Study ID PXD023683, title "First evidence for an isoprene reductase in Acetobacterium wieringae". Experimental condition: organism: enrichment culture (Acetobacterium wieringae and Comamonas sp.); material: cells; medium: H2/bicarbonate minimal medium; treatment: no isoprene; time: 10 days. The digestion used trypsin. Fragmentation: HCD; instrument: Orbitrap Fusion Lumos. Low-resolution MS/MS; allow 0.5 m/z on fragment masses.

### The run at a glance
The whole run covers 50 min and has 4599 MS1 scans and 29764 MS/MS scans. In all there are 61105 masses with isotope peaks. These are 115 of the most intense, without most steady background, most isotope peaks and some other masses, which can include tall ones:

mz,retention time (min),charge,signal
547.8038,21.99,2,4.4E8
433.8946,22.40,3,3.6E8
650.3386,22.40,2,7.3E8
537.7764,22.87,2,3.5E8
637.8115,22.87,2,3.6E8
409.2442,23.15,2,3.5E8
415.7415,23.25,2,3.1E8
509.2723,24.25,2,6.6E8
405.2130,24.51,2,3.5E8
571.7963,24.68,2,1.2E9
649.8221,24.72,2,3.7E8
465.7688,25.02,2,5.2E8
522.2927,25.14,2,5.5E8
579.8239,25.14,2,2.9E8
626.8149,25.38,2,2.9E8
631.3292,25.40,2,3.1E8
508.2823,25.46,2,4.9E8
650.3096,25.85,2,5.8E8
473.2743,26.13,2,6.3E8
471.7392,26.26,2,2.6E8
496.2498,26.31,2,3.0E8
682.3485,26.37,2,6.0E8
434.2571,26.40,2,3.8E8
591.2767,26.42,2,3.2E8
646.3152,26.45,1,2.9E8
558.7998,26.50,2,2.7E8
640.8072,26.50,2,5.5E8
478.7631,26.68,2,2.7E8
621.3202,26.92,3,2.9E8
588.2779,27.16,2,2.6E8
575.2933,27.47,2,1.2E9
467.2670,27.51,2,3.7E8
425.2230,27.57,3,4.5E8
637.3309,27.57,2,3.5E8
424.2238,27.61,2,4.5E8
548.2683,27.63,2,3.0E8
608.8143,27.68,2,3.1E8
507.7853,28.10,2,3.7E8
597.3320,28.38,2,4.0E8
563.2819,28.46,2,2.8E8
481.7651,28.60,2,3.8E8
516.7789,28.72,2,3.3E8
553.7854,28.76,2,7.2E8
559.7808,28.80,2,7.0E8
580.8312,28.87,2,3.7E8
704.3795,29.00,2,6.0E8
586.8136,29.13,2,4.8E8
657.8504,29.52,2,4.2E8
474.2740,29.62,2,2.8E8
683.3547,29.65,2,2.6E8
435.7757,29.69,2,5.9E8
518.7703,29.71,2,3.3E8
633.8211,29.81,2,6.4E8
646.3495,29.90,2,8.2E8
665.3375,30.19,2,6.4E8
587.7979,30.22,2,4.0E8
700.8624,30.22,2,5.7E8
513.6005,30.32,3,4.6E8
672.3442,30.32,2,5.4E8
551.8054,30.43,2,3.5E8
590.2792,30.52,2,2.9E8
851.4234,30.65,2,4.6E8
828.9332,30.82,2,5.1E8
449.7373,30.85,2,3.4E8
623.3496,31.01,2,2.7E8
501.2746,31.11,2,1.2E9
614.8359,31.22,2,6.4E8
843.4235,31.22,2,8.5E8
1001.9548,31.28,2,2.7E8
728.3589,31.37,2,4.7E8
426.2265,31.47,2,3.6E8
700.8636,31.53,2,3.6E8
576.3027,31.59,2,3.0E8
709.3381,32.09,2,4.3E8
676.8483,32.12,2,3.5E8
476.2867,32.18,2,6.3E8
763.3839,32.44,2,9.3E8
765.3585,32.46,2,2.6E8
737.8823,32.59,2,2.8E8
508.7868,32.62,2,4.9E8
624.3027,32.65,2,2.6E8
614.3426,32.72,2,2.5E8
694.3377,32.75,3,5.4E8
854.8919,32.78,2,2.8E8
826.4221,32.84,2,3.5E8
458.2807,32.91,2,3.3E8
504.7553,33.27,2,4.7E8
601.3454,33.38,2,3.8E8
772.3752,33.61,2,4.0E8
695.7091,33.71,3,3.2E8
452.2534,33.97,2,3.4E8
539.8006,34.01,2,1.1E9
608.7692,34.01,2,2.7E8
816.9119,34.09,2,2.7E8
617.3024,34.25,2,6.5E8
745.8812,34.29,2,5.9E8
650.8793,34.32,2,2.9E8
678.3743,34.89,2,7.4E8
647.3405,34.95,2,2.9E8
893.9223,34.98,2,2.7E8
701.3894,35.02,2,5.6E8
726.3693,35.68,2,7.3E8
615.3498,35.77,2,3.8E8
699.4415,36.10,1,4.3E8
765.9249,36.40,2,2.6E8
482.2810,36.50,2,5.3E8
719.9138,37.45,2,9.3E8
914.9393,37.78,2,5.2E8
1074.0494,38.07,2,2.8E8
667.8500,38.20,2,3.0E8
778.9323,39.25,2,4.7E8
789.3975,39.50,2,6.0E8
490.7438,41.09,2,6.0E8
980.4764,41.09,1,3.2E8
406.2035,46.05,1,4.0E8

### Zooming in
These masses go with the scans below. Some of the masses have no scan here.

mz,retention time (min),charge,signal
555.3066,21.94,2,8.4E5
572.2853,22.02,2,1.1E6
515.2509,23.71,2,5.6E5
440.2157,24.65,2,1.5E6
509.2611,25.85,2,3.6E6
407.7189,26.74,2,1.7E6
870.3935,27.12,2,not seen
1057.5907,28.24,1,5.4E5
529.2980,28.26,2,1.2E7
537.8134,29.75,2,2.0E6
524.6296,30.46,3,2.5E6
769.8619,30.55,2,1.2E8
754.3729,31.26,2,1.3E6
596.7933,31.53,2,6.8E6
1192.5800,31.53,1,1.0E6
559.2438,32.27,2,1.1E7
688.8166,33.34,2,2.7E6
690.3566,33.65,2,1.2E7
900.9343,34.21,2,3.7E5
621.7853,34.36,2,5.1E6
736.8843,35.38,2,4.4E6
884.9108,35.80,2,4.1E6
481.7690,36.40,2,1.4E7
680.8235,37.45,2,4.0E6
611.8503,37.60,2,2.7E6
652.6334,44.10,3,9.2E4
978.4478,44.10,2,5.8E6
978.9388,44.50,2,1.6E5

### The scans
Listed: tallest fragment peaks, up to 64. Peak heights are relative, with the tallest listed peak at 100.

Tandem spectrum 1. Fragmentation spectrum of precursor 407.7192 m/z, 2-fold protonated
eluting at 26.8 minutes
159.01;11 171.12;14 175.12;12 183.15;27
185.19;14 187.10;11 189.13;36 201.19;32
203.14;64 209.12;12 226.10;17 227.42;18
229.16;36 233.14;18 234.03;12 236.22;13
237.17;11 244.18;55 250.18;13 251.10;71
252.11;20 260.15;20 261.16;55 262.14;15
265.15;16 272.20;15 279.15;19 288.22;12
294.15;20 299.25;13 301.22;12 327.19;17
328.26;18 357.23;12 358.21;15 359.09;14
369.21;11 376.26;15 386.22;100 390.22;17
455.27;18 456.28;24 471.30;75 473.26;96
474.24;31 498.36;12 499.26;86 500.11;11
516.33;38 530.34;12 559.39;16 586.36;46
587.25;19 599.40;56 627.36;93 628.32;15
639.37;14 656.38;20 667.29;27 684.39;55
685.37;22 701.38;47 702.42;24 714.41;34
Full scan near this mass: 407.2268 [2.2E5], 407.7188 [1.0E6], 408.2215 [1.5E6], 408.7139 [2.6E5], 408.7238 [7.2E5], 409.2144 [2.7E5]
Candidate: ASSLPDPK 40%
Annotated peaks:
159.01: b(2)
226.10: y(2)-H2O
244.18: y(2)
456.28: y(4) or b(5)
656.38: y(6)

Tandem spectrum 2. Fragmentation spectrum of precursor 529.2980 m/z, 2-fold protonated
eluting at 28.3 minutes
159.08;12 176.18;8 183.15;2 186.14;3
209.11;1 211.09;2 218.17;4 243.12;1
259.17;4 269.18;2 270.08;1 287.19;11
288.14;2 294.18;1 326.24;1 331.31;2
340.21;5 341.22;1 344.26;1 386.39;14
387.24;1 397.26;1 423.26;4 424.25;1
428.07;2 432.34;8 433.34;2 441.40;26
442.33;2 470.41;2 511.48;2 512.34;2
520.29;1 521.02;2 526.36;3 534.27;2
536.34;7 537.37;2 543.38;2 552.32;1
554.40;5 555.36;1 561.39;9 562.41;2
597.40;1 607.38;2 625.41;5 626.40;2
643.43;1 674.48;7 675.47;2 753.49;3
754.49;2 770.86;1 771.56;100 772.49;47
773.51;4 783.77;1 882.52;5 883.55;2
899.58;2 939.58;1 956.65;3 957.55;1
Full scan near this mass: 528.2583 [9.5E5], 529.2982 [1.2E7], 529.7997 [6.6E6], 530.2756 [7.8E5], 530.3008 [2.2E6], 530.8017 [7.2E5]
Candidate: TGQPLETIAK 99%
Annotated peaks:
159.08: b(2)
218.17: y(2)
259.17: a(3)
287.19: b(3)
331.31: y(3)
386.39: y(7)(2+)
432.34: y(4)
433.34: y(4)+i
441.40: y(8)-H2O(2+)
561.39: y(5)
562.41: y(5)+i
626.40: b(6)
674.48: y(6)
675.47: y(6)+i
753.49: y(7)-H2O
771.56: y(7)
772.49: y(7)+i
882.52: y(8)-NH3
956.65: y(9)
957.55: y(9)+i

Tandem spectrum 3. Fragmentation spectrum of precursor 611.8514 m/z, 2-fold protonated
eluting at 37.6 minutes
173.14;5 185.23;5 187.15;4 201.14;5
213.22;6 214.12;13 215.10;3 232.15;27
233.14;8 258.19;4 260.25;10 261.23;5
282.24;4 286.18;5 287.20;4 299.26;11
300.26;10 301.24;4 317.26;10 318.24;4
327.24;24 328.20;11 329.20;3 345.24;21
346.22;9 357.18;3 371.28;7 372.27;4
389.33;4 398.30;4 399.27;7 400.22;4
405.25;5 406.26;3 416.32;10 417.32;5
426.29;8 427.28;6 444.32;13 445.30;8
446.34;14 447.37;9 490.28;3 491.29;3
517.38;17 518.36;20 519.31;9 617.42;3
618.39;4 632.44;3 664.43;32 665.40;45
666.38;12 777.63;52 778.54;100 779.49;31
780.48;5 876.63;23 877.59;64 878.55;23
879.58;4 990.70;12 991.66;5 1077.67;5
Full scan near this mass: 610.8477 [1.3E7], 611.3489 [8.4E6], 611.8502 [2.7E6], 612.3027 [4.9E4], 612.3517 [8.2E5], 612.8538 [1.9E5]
Candidate: unassigned

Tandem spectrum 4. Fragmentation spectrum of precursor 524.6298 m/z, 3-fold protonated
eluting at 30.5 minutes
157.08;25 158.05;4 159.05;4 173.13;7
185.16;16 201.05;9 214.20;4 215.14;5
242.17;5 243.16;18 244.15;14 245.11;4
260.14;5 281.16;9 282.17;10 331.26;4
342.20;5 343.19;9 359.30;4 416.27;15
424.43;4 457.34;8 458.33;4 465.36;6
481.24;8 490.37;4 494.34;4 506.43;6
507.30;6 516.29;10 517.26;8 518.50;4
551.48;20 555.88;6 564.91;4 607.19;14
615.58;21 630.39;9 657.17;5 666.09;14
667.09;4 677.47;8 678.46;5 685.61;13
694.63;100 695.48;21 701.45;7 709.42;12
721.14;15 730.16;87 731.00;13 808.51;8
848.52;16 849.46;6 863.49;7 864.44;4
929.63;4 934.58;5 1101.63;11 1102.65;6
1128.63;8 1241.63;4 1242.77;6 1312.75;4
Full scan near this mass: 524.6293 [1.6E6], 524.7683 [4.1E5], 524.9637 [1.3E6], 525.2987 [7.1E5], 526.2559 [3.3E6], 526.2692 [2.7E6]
Candidate: LAGTQGDSLRIEAIK 99%
Annotated peaks:
157.08: a(2)
185.16: b(2)
214.20: a(3)
243.16: y(2)-NH3
260.14: y(2)
331.26: y(3)
343.19: b(4)
465.36: y(8)(2+)
551.48: y(10)(2+)
615.58: y(11)(2+)
666.09: y(12)(2+)
685.61: y(13)-H2O(2+)
694.63: y(13)(2+)
721.14: y(14)-H2O(2+)
730.16: y(14)(2+)
929.63: y(8)
1101.63: y(10)
1102.65: y(10)+i
1241.63: b(12)

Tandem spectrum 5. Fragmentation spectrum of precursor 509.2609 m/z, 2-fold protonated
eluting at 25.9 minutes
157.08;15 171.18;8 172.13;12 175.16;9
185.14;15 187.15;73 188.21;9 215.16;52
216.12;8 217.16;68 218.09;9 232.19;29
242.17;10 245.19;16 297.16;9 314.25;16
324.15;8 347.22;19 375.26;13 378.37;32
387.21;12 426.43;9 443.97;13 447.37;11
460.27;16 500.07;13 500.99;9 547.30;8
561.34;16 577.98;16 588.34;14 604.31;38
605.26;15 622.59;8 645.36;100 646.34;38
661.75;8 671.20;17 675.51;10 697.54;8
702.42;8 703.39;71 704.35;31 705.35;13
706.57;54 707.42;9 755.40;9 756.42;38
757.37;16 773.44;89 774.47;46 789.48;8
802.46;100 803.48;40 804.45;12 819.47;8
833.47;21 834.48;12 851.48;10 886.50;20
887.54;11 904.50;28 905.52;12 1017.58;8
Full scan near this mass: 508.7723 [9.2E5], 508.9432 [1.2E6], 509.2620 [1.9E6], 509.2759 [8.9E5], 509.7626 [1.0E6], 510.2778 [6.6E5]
Candidate: MLQGQIDGR 99%
Annotated peaks:
157.08: y(1)-H2O
175.16: y(1)
215.16: y(2)-NH3
217.16: a(2)
232.19: y(2)
245.19: b(2)
347.22: y(3)
387.21: y(7)(2+)
443.97: y(8)(2+)
460.27: y(4)
588.34: y(5)
645.36: y(6)
646.34: y(6)+i
755.40: y(7)-H2O
756.42: y(7)-NH3
757.37: y(7)-NH3+i
773.44: y(7)
774.47: y(7)+i
886.50: y(8)
887.54: y(8)+i

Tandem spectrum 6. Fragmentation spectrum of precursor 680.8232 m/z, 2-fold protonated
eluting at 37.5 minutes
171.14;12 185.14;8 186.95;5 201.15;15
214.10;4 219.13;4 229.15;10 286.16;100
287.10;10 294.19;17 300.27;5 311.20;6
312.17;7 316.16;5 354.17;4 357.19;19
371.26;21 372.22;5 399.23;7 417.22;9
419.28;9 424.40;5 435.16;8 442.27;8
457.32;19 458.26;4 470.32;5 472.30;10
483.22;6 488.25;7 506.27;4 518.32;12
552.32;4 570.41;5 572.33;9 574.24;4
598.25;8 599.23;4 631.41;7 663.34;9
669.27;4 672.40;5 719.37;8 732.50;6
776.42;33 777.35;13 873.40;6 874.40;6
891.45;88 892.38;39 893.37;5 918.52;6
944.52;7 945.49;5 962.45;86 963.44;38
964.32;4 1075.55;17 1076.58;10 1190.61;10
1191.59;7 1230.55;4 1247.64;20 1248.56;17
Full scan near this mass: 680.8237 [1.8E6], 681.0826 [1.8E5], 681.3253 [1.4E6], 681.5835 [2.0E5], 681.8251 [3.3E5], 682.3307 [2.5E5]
Candidate: LGDLAN(deam)GFDYFK 95%
Annotated peaks:
171.14: b(2)
286.16: b(3)
294.19: y(2)
371.26: a(4)
399.23: b(4)
442.27: a(5)
457.32: y(3)
458.26: y(3)+i
470.32: b(5)
572.33: y(4)
719.37: y(5)
776.42: y(6)
777.35: y(6)+i
873.40: y(7)-H2O
891.45: y(7)
892.38: y(7)+i
944.52: y(8)-H2O
962.45: y(8)
963.44: y(8)+i
1075.55: y(9)
1076.58: y(9)+i
1190.61: y(10)
1191.59: y(10)+i
1230.55: y(11)-NH3
1247.64: y(11)
1248.56: y(11)+i

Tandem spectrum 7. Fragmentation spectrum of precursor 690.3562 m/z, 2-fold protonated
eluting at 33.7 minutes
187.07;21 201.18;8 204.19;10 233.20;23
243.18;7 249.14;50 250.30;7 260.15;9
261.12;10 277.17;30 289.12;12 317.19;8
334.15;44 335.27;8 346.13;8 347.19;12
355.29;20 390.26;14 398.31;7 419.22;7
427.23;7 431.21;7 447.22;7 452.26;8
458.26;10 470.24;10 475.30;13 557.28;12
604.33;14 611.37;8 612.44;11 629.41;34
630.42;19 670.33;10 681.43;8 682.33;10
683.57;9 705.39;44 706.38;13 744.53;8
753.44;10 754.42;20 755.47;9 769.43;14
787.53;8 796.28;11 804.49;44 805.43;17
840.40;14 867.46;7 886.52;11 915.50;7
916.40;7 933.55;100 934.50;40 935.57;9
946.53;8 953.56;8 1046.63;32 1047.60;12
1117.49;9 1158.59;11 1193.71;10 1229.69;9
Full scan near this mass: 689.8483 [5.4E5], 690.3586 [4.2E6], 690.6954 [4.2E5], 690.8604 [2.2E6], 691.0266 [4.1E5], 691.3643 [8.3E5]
Candidate: GEFIEVTEQSLK 99%
Annotated peaks:
187.07: b(2)
243.18: y(2)-NH3
260.15: y(2)
317.19: b(3)-NH3
334.15: b(3)
347.19: y(3)
419.22: a(4)
447.22: b(4)
458.26: y(4)-NH3 or y(8)-H2O(2+)
475.30: y(4)
604.33: y(5)
681.43: p-H2O(2+)
705.39: y(6)
706.38: y(6)+i
787.53: y(7)-NH3
804.49: y(7)
805.43: y(7)+i
915.50: y(8)-H2O
933.55: y(8)
934.50: y(8)+i
1046.63: y(9)
1047.60: y(9)+i
1193.71: y(10)

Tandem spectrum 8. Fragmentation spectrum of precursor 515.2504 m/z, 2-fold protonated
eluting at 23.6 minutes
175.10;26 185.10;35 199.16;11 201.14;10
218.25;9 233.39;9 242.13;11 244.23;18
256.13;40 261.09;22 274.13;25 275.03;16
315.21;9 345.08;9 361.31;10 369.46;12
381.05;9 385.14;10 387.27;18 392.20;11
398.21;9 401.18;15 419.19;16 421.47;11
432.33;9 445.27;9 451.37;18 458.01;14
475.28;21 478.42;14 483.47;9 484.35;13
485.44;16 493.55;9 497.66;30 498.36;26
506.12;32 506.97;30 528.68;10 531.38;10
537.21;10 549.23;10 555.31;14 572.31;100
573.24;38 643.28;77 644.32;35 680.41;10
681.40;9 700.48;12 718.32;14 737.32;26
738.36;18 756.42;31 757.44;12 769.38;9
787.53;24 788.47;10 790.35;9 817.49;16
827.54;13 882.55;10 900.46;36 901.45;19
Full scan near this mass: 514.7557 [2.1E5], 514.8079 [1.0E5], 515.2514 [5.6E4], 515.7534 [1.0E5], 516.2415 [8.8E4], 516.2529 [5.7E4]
Candidate: DSALAPNEGR 99%
Annotated peaks:
175.10: y(1) or a(2)
185.10: b(2)-H2O
256.13: b(3)-H2O
274.13: b(3)
361.31: y(3)
387.27: b(4)
475.28: y(4)
506.12: p-H2O(2+)
555.31: b(6)
572.31: y(5)
573.24: y(5)+i
643.28: y(6)
644.32: y(6)+i
756.42: y(7)
757.44: y(7)+i
827.54: y(8)

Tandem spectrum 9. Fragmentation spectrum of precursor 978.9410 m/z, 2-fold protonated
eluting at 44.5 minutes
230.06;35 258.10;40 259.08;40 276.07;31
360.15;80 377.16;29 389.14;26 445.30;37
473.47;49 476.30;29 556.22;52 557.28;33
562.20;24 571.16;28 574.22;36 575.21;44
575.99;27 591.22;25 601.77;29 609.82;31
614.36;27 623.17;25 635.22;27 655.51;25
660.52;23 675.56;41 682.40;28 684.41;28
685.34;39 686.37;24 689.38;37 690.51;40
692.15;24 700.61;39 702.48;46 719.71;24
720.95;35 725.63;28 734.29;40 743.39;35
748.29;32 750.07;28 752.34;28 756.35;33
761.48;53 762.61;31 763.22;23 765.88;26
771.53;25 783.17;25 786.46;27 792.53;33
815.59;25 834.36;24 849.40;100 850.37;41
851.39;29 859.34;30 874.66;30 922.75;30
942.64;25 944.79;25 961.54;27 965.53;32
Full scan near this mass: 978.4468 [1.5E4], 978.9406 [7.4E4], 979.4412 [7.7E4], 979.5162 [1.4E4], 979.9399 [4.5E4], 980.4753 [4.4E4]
Candidate: SAN(deam)DSVGEFSIPDFLTQE 85%
Annotated peaks:
276.07: y(2)
377.16: y(3)
389.14: b(4)
476.30: b(5)
575.21: b(6)
614.36: b(7)-H2O
752.34: y(6)
761.48: b(8)
762.61: b(8)+i
849.40: y(7)
850.37: y(7)+i

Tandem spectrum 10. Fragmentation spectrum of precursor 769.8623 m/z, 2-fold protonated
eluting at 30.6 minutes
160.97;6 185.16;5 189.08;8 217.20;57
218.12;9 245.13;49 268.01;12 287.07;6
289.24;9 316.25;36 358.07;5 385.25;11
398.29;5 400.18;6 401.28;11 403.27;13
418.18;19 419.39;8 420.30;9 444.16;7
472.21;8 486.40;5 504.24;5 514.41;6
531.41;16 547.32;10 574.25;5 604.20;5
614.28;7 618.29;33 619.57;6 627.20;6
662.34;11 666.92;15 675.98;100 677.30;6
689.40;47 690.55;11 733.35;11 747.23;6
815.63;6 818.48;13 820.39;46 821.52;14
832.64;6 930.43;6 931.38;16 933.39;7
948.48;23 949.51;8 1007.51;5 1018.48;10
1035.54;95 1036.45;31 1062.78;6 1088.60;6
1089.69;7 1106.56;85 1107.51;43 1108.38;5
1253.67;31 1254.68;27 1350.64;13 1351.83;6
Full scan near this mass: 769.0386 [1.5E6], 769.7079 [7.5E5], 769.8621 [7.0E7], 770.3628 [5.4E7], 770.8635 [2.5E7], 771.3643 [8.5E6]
Candidate: STPFASQMAAEEAAK 99%
Annotated peaks:
160.97: a(2)
189.08: b(2)
268.01: b(3)-H2O
289.24: y(3)
400.18: y(4)-H2O
401.28: y(4)-NH3
418.18: y(4)
486.40: b(5)-H2O
504.24: b(5)
547.32: y(5)
574.25: b(6)-NH3
618.29: y(6)
666.92: y(13)-H2O(2+)
675.98: y(13)(2+)
689.40: y(7)
690.55: y(7)+i
820.39: y(8)
821.52: y(8)+i
930.43: y(9)-H2O
931.38: y(9)-NH3
948.48: y(9)
949.51: y(9)+i
1018.48: y(10)-NH3
1035.54: y(10)
1036.45: y(10)+i
1088.60: y(11)-H2O
1106.56: y(11)
1107.51: y(11)+i
1253.67: y(12)
1254.68: y(12)+i
1350.64: y(13)
1351.83: y(13)+i

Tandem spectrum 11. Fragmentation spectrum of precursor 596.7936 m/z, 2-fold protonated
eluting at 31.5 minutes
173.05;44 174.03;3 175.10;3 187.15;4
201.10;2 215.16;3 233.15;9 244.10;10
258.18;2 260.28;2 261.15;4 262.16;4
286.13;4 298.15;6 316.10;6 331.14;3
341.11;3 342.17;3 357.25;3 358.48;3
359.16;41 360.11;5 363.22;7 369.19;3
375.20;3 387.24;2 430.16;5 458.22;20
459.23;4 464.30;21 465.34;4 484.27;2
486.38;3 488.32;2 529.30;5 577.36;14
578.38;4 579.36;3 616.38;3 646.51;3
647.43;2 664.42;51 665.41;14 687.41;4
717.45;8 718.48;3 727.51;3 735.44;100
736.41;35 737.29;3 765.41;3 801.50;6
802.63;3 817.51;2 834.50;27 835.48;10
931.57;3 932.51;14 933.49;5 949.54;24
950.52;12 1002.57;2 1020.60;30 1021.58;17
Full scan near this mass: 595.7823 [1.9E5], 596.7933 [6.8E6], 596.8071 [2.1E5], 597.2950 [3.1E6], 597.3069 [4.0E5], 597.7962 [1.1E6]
Candidate: (carb)-EADVASLTTSR 90%
Annotated peaks:
173.05: b(1)
175.10: y(1)
244.10: b(2)
262.16: y(2)
331.14: a(3)
341.11: b(3)-H2O
359.16: b(3)
360.11: b(3)+i
363.22: y(3)
430.16: a(4)
458.22: b(4)
459.23: b(4)+i
464.30: y(4)
465.34: y(4)+i
529.30: b(5)
577.36: y(5)
578.38: y(5)+i
616.38: b(6)
664.42: y(6)
665.41: y(6)+i
717.45: y(7)-H2O
735.44: y(7)
736.41: y(7)+i
817.51: y(8)-NH3
834.50: y(8)
835.48: y(8)+i
932.51: y(9)-NH3
933.49: y(9)-NH3+i
949.54: y(9)
950.52: y(9)+i
1002.57: y(10)-H2O
1020.60: y(10)
1021.58: y(10)+i

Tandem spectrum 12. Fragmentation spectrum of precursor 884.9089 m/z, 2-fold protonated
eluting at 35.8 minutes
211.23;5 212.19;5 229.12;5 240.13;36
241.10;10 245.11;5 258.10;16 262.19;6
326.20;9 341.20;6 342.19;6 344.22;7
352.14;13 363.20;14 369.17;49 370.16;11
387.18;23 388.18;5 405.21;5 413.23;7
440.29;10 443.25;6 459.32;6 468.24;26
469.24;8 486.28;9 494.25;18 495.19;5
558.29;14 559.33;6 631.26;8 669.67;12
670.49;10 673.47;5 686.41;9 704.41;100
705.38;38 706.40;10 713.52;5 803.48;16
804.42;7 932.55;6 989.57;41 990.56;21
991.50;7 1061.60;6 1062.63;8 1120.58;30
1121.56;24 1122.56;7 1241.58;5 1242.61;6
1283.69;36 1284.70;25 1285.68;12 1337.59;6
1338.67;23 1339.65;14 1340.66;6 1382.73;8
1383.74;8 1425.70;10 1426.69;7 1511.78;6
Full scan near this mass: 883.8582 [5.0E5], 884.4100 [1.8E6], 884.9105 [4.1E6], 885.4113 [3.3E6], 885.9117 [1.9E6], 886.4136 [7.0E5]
Candidate: EQEVYMGEVPLMTDK 99%
Annotated peaks:
240.13: b(2)-H2O
245.11: y(2)-NH3
258.10: b(2)
262.19: y(2)
363.20: y(3)
369.17: b(3)-H2O
387.18: b(3)
388.18: b(3)+i
468.24: b(4)-H2O
486.28: b(4)
494.25: y(4)
495.19: y(4)+i
631.26: b(5)-H2O
686.41: y(6)-H2O
704.41: y(6)
705.38: y(6)+i
803.48: y(7)
804.42: y(7)+i
932.55: y(8)
989.57: y(9)
990.56: y(9)+i
1120.58: y(10)
1121.56: y(10)+i
1283.69: y(11)
1284.70: y(11)+i
1382.73: y(12)
1383.74: y(12)+i
1511.78: y(13)

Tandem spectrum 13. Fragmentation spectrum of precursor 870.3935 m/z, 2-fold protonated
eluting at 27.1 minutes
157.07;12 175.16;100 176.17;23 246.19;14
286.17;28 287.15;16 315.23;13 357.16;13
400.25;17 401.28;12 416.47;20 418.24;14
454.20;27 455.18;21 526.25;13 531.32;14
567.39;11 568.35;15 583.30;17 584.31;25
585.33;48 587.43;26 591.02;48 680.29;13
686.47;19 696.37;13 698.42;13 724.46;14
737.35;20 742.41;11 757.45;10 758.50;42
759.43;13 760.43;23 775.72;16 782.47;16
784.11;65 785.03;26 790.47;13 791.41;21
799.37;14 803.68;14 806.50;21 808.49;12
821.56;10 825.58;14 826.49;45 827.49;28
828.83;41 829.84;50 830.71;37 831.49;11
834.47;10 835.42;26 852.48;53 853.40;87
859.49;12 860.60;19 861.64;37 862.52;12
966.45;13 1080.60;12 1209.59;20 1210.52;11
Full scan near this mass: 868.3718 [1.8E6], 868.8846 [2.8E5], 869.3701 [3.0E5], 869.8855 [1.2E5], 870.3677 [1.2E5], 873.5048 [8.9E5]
Candidate: unknown

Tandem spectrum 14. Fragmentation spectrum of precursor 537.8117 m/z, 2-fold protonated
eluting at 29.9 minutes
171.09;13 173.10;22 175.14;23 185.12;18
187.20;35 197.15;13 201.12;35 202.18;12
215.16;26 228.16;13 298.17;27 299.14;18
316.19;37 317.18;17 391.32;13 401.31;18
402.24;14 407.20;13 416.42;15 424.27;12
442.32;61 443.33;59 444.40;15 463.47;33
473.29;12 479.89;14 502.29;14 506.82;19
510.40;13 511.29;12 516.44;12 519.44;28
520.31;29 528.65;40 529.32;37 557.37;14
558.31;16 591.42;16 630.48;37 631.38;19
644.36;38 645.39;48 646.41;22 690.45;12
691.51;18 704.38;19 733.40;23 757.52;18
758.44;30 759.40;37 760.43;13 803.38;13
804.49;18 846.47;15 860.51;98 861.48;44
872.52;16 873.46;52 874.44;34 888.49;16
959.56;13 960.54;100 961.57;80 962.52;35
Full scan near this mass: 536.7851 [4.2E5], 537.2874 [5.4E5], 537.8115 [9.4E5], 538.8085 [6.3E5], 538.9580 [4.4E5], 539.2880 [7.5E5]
Candidate: ITTETQLLR 99%
Annotated peaks:
175.14: y(1)
187.20: a(2)
197.15: b(2)-H2O
215.16: b(2)
298.17: b(3)-H2O
316.19: b(3)
401.31: y(3)
528.65: p-H2O(2+)
529.32: y(4)
630.48: y(5)
631.38: y(5)+i
759.40: y(6)
760.43: y(6)+i
860.51: y(7)
861.48: y(7)+i
872.52: a(8)
961.57: y(8)
962.52: y(8)+i

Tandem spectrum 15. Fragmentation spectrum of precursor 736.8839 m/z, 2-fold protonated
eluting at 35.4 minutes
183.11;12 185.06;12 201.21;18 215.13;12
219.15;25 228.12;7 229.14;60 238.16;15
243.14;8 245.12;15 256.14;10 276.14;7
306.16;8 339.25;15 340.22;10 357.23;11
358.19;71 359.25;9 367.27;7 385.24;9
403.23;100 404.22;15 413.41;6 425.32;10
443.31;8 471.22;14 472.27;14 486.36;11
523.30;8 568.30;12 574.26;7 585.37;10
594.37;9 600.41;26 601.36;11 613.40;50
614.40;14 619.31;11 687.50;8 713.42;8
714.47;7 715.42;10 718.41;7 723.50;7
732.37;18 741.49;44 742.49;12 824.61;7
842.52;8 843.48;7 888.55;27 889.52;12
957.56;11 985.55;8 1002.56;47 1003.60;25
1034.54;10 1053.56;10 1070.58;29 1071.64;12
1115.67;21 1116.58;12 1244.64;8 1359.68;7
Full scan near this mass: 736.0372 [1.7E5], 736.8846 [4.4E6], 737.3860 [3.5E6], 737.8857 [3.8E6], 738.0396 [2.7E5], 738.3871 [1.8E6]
Candidate: LDELNFKPLPSAE 99%
Annotated peaks:
201.21: a(2)
219.15: y(2)
229.14: b(2)
306.16: y(3)
358.19: b(3)
359.25: b(3)+i
385.24: y(4)-H2O
403.23: y(4)
404.22: y(4)+i
443.31: a(4)
471.22: b(4)
568.30: b(5)-NH3
585.37: b(5)
613.40: y(6)
614.40: y(6)+i
715.42: b(6)-NH3
723.50: y(7)-H2O
732.37: b(6)
741.49: y(7)
742.49: y(7)+i
842.52: b(7)-H2O
888.55: y(8)
889.52: y(8)+i
957.56: b(8)
985.55: y(9)-NH3
1002.56: y(9)
1003.60: y(9)+i
1053.56: b(9)-NH3
1070.58: b(9)
1071.64: b(9)+i
1115.67: y(10)
1116.58: y(10)+i
1244.64: y(11)
1359.68: y(12)

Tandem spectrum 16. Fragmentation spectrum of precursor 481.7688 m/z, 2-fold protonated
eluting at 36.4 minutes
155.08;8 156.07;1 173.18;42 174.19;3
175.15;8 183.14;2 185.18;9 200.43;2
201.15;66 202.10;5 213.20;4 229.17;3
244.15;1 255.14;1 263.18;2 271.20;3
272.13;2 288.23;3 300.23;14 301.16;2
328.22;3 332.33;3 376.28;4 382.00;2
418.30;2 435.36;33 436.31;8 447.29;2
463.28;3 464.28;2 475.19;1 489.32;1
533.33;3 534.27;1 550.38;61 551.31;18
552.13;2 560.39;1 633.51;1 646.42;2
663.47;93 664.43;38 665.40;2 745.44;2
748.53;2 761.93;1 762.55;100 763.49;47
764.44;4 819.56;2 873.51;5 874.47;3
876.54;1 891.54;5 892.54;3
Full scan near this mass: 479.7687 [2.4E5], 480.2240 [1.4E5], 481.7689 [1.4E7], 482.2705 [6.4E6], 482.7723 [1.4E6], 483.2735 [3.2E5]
Candidate: AEVLDFIR 98%
Annotated peaks:
173.18: a(2)
175.15: y(1)
201.15: b(2)
271.20: y(2)-NH3
288.23: y(2)
300.23: b(3)
332.33: y(5)(2+)
418.30: y(3)-NH3
435.36: y(3)
436.31: y(3)+i
533.33: y(4)-NH3
534.27: y(4)-NH3+i
550.38: y(4)
551.31: y(4)+i
663.47: y(5)
664.43: y(5)+i
762.55: y(6)
763.49: y(6)+i
873.51: y(7)-H2O
891.54: y(7)
892.54: y(7)+i

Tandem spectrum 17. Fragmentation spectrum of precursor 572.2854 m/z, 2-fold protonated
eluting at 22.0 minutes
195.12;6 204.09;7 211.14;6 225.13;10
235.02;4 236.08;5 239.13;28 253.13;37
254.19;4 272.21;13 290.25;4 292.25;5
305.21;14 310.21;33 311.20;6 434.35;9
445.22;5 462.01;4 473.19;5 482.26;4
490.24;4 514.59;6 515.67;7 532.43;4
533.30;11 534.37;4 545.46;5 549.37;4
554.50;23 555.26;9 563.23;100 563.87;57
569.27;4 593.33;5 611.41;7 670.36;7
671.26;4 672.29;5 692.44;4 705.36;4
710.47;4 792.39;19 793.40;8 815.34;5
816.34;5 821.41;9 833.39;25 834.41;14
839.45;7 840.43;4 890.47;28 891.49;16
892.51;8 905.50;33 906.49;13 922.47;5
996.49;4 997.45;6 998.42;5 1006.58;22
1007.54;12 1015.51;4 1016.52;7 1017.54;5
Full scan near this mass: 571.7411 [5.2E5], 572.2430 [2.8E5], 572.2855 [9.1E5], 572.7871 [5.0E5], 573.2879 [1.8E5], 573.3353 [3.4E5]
Candidate: HTISGDVETGK 99%
Annotated peaks:
204.09: y(2)
211.14: a(2)
239.13: b(2)
305.21: y(3)
434.35: y(4)
533.30: y(5)
534.37: y(5)+i
563.23: p-H2O(2+)
593.33: b(6)-H2O
611.41: b(6)
692.44: b(7)-H2O
705.36: y(7)
710.47: b(7)
792.39: y(8)
793.40: y(8)+i
821.41: b(8)-H2O
839.45: b(8)
840.43: b(8)+i
905.50: y(9)
906.49: y(9)+i
922.47: b(9)-H2O
997.45: b(10)
1006.58: y(10)
1007.54: y(10)+i

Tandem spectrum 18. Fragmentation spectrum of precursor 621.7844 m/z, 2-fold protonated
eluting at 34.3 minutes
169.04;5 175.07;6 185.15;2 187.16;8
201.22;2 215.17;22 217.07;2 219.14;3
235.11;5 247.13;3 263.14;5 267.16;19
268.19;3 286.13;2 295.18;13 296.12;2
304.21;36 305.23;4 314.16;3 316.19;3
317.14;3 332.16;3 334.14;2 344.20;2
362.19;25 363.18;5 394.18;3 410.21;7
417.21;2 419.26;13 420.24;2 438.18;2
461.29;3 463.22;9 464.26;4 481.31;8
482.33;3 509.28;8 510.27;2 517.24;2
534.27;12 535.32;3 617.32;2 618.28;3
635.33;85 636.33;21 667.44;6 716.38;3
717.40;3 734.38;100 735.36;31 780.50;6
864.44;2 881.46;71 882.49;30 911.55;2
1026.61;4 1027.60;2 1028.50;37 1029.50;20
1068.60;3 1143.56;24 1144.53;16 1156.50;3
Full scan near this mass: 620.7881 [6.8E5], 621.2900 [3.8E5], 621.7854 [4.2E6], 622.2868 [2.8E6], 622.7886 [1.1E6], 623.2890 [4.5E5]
Candidate: VDFFVTDDER 99%
Annotated peaks:
175.07: y(1)
187.16: a(2)
215.17: b(2)
304.21: y(2)
334.14: a(3)
344.20: b(3)-H2O
362.19: b(3)
363.18: b(3)+i
419.26: y(3)
420.24: y(3)+i
481.31: a(4)
509.28: b(4)
510.27: b(4)+i
517.24: y(4)-NH3
534.27: y(4)
535.32: y(4)+i
617.32: y(5)-H2O
618.28: y(5)-NH3
635.33: y(5)
636.33: y(5)+i
716.38: y(6)-H2O
734.38: y(6)
735.36: y(6)+i
864.44: y(7)-NH3
881.46: y(7)
882.49: y(7)+i
911.55: a(8)
1028.50: y(8)
1029.50: y(8)+i
1068.60: b(9)
1143.56: y(9)
1144.53: y(9)+i

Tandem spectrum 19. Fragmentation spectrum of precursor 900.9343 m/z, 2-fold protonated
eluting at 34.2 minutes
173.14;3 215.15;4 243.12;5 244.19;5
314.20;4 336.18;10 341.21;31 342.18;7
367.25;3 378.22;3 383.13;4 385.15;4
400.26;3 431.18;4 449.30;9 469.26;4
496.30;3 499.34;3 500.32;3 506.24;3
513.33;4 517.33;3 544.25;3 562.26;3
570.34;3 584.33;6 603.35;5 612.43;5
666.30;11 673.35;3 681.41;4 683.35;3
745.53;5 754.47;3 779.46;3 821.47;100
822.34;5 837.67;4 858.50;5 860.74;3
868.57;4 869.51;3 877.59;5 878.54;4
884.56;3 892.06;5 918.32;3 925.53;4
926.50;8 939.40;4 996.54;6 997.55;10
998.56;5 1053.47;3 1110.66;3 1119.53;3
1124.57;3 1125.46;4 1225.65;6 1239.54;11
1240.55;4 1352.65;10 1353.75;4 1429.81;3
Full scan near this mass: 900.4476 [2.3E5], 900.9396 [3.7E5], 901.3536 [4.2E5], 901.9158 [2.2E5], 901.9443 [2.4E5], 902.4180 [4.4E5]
Candidate: LEEGFDIAGN(deam)AVDGAPPK 95%
Annotated peaks:
215.15: a(2)
243.12: b(2)
244.19: y(2)
341.21: y(3)
469.26: y(5)
499.34: y(11)(2+)
584.33: y(6)
666.30: y(7)-NH3
673.35: b(6)-H2O
683.35: y(7)
754.47: y(8)
892.06: p-H2O(2+)
926.50: y(10)
997.55: y(11)
998.56: y(11)+i
1110.66: y(12)
1225.65: y(13)
1429.81: y(15)

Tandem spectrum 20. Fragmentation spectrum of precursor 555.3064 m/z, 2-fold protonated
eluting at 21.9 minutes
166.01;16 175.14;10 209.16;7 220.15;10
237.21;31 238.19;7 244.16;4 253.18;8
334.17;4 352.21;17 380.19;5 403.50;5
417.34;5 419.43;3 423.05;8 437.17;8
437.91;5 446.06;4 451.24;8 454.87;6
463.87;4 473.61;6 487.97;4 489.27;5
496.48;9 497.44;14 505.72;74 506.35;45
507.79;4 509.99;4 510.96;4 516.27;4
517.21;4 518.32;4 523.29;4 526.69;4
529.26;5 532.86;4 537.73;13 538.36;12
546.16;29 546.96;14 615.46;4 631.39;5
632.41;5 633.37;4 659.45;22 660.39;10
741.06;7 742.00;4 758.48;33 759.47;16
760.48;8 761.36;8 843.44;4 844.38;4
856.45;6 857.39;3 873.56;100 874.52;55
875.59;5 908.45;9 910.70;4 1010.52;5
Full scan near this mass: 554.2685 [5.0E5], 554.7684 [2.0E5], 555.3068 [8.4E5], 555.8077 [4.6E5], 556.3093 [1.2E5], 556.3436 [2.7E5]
Candidate: VHDVLENKR 99%
Annotated peaks:
175.14: y(1)
209.16: a(2)
220.15: b(2)-NH3
237.21: b(2)
334.17: b(3)-H2O
352.21: b(3)
417.34: y(3)
451.24: b(4)
505.72: y(8)(2+)
529.26: y(4)-NH3
659.45: y(5)
660.39: y(5)+i
758.48: y(6)
759.47: y(6)+i
856.45: y(7)-NH3
857.39: y(7)-NH3+i
873.56: y(7)
874.52: y(7)+i
1010.52: y(8)

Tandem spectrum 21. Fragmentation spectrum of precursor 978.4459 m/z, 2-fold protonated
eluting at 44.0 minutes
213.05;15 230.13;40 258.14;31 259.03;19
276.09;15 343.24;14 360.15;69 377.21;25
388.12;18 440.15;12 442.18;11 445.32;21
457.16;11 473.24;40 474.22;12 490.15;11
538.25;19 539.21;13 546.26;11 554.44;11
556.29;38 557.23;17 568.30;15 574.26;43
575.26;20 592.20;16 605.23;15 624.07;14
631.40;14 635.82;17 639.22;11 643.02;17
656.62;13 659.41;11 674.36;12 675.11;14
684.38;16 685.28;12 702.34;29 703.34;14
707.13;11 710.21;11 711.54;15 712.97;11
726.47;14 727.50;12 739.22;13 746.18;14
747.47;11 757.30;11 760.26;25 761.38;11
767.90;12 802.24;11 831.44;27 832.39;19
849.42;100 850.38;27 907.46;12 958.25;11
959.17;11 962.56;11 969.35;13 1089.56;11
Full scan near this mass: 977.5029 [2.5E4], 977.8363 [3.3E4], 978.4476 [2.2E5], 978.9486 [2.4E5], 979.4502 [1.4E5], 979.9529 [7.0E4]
Against scan 9, this peptide measures about 0.99 Da lighter. Shared peaks include scan 9's y(2), y(3) and y(7).
Candidate: SANDSVGEFSIPDFLTQE 99%
Annotated peaks:
258.14: y(2)-H2O
276.09: y(2)
360.15: a(4) or y(3)-NH3
377.21: y(3)
388.12: b(4)
457.16: b(5)-H2O
473.24: y(4)-NH3 or y(8)-NH3(2+)
490.15: y(4)
546.26: a(6)
556.29: b(6)-H2O
574.26: b(6)
575.26: b(6)+i
631.40: b(7)
760.26: b(8)
761.38: b(8)+i
831.44: y(7)-H2O
849.42: y(7)
850.38: y(7)+i
907.46: b(9)
962.56: y(8)
969.35: p-H2O(2+)
1089.56: b(11)-H2O

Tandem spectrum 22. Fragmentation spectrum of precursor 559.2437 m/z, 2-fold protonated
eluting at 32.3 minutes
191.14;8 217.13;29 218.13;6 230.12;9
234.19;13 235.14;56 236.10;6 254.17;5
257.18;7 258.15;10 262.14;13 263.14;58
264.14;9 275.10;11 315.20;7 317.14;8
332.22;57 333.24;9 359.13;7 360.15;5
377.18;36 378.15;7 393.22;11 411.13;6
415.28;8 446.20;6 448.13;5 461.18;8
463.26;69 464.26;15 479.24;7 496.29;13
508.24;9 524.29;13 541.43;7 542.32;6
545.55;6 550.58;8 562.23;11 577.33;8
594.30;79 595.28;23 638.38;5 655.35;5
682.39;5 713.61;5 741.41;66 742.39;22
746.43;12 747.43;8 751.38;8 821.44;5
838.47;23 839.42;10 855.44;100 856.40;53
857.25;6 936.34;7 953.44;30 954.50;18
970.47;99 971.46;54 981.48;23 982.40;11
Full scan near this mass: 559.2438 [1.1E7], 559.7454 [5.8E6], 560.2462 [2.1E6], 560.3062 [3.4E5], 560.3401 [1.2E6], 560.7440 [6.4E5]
Candidate: FDNFMMGQK 99%
Annotated peaks:
235.14: a(2)
257.18: y(2)-H2O
258.15: y(2)-NH3
263.14: b(2)
275.10: y(2)
315.20: y(3)-NH3
332.22: y(3)
359.13: b(3)-H2O
377.18: b(3)
378.15: b(3)+i
446.20: y(4)-NH3
463.26: y(4)
464.26: y(4)+i
496.29: a(4)
524.29: b(4)
577.33: y(5)-NH3
594.30: y(5)
595.28: y(5)+i
638.38: b(5)-NH3
655.35: b(5)
741.41: y(6)
742.39: y(6)+i
838.47: y(7)-NH3
839.42: y(7)-NH3+i
855.44: y(7)
856.40: y(7)+i
953.44: b(8)-H2O or y(8)-NH3
970.47: y(8)

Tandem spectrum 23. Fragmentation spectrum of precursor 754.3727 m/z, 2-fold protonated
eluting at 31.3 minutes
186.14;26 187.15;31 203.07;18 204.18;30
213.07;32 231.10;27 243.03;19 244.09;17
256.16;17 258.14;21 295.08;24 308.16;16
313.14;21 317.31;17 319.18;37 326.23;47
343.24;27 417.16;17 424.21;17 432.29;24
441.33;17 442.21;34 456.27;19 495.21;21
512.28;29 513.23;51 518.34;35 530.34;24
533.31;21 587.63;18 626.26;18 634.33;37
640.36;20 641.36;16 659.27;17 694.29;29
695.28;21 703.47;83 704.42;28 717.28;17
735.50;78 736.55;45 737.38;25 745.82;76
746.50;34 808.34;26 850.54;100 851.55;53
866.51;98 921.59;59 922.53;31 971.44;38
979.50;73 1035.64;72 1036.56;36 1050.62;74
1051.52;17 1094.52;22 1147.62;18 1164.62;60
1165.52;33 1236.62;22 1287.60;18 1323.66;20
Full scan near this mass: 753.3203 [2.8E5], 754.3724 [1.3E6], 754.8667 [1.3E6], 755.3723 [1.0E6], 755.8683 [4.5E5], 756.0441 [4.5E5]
Candidate: ETIENAFGQNSGIK 95%
Annotated peaks:
203.07: a(2)
231.10: b(2)
317.31: y(3)
326.23: b(3)-H2O
456.27: b(4)-NH3
518.34: y(5)
640.36: b(6)-H2O
703.47: y(7)
704.42: y(7)+i
745.82: p-H2O(2+)
850.54: y(8)
851.55: y(8)+i
921.59: y(9)
922.53: y(9)+i
1035.64: y(10)
1036.56: y(10)+i
1147.62: y(11)-NH3
1164.62: y(11)
1165.52: y(11)+i

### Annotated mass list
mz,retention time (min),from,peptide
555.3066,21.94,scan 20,VHDVLENKR
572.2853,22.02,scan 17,HTISGDVETGK
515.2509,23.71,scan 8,DSALAPNEGR
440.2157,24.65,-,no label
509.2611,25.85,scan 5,MLQGQIDGR
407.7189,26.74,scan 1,ASSLPDPK (only a guess)
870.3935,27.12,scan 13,no label
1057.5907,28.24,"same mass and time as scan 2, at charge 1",TGQPLETIAK
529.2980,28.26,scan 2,TGQPLETIAK
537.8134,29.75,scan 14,ITTETQLLR
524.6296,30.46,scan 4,LAGTQGDSLRIEAIK
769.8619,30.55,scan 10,STPFASQMAAEEAAK
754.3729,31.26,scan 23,ETIENAFGQNSGIK
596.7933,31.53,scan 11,(carb)-EADVASLTTSR
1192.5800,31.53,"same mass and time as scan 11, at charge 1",(carb)-EADVASLTTSR
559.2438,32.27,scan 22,FDNFMMGQK
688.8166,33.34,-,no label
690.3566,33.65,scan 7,GEFIEVTEQSLK
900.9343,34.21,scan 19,LEEGFDIAGN(deam)AVDGAPPK
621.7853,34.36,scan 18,VDFFVTDDER
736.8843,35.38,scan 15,LDELNFKPLPSAE
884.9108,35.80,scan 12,EQEVYMGEVPLMTDK
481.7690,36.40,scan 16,AEVLDFIR
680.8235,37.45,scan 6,LGDLAN(deam)GFDYFK
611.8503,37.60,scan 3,no label
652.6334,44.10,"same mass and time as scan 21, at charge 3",SANDSVGEFSIPDFLTQE
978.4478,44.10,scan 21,SANDSVGEFSIPDFLTQE
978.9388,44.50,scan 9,SAN(deam)DSVGEFSIPDFLTQE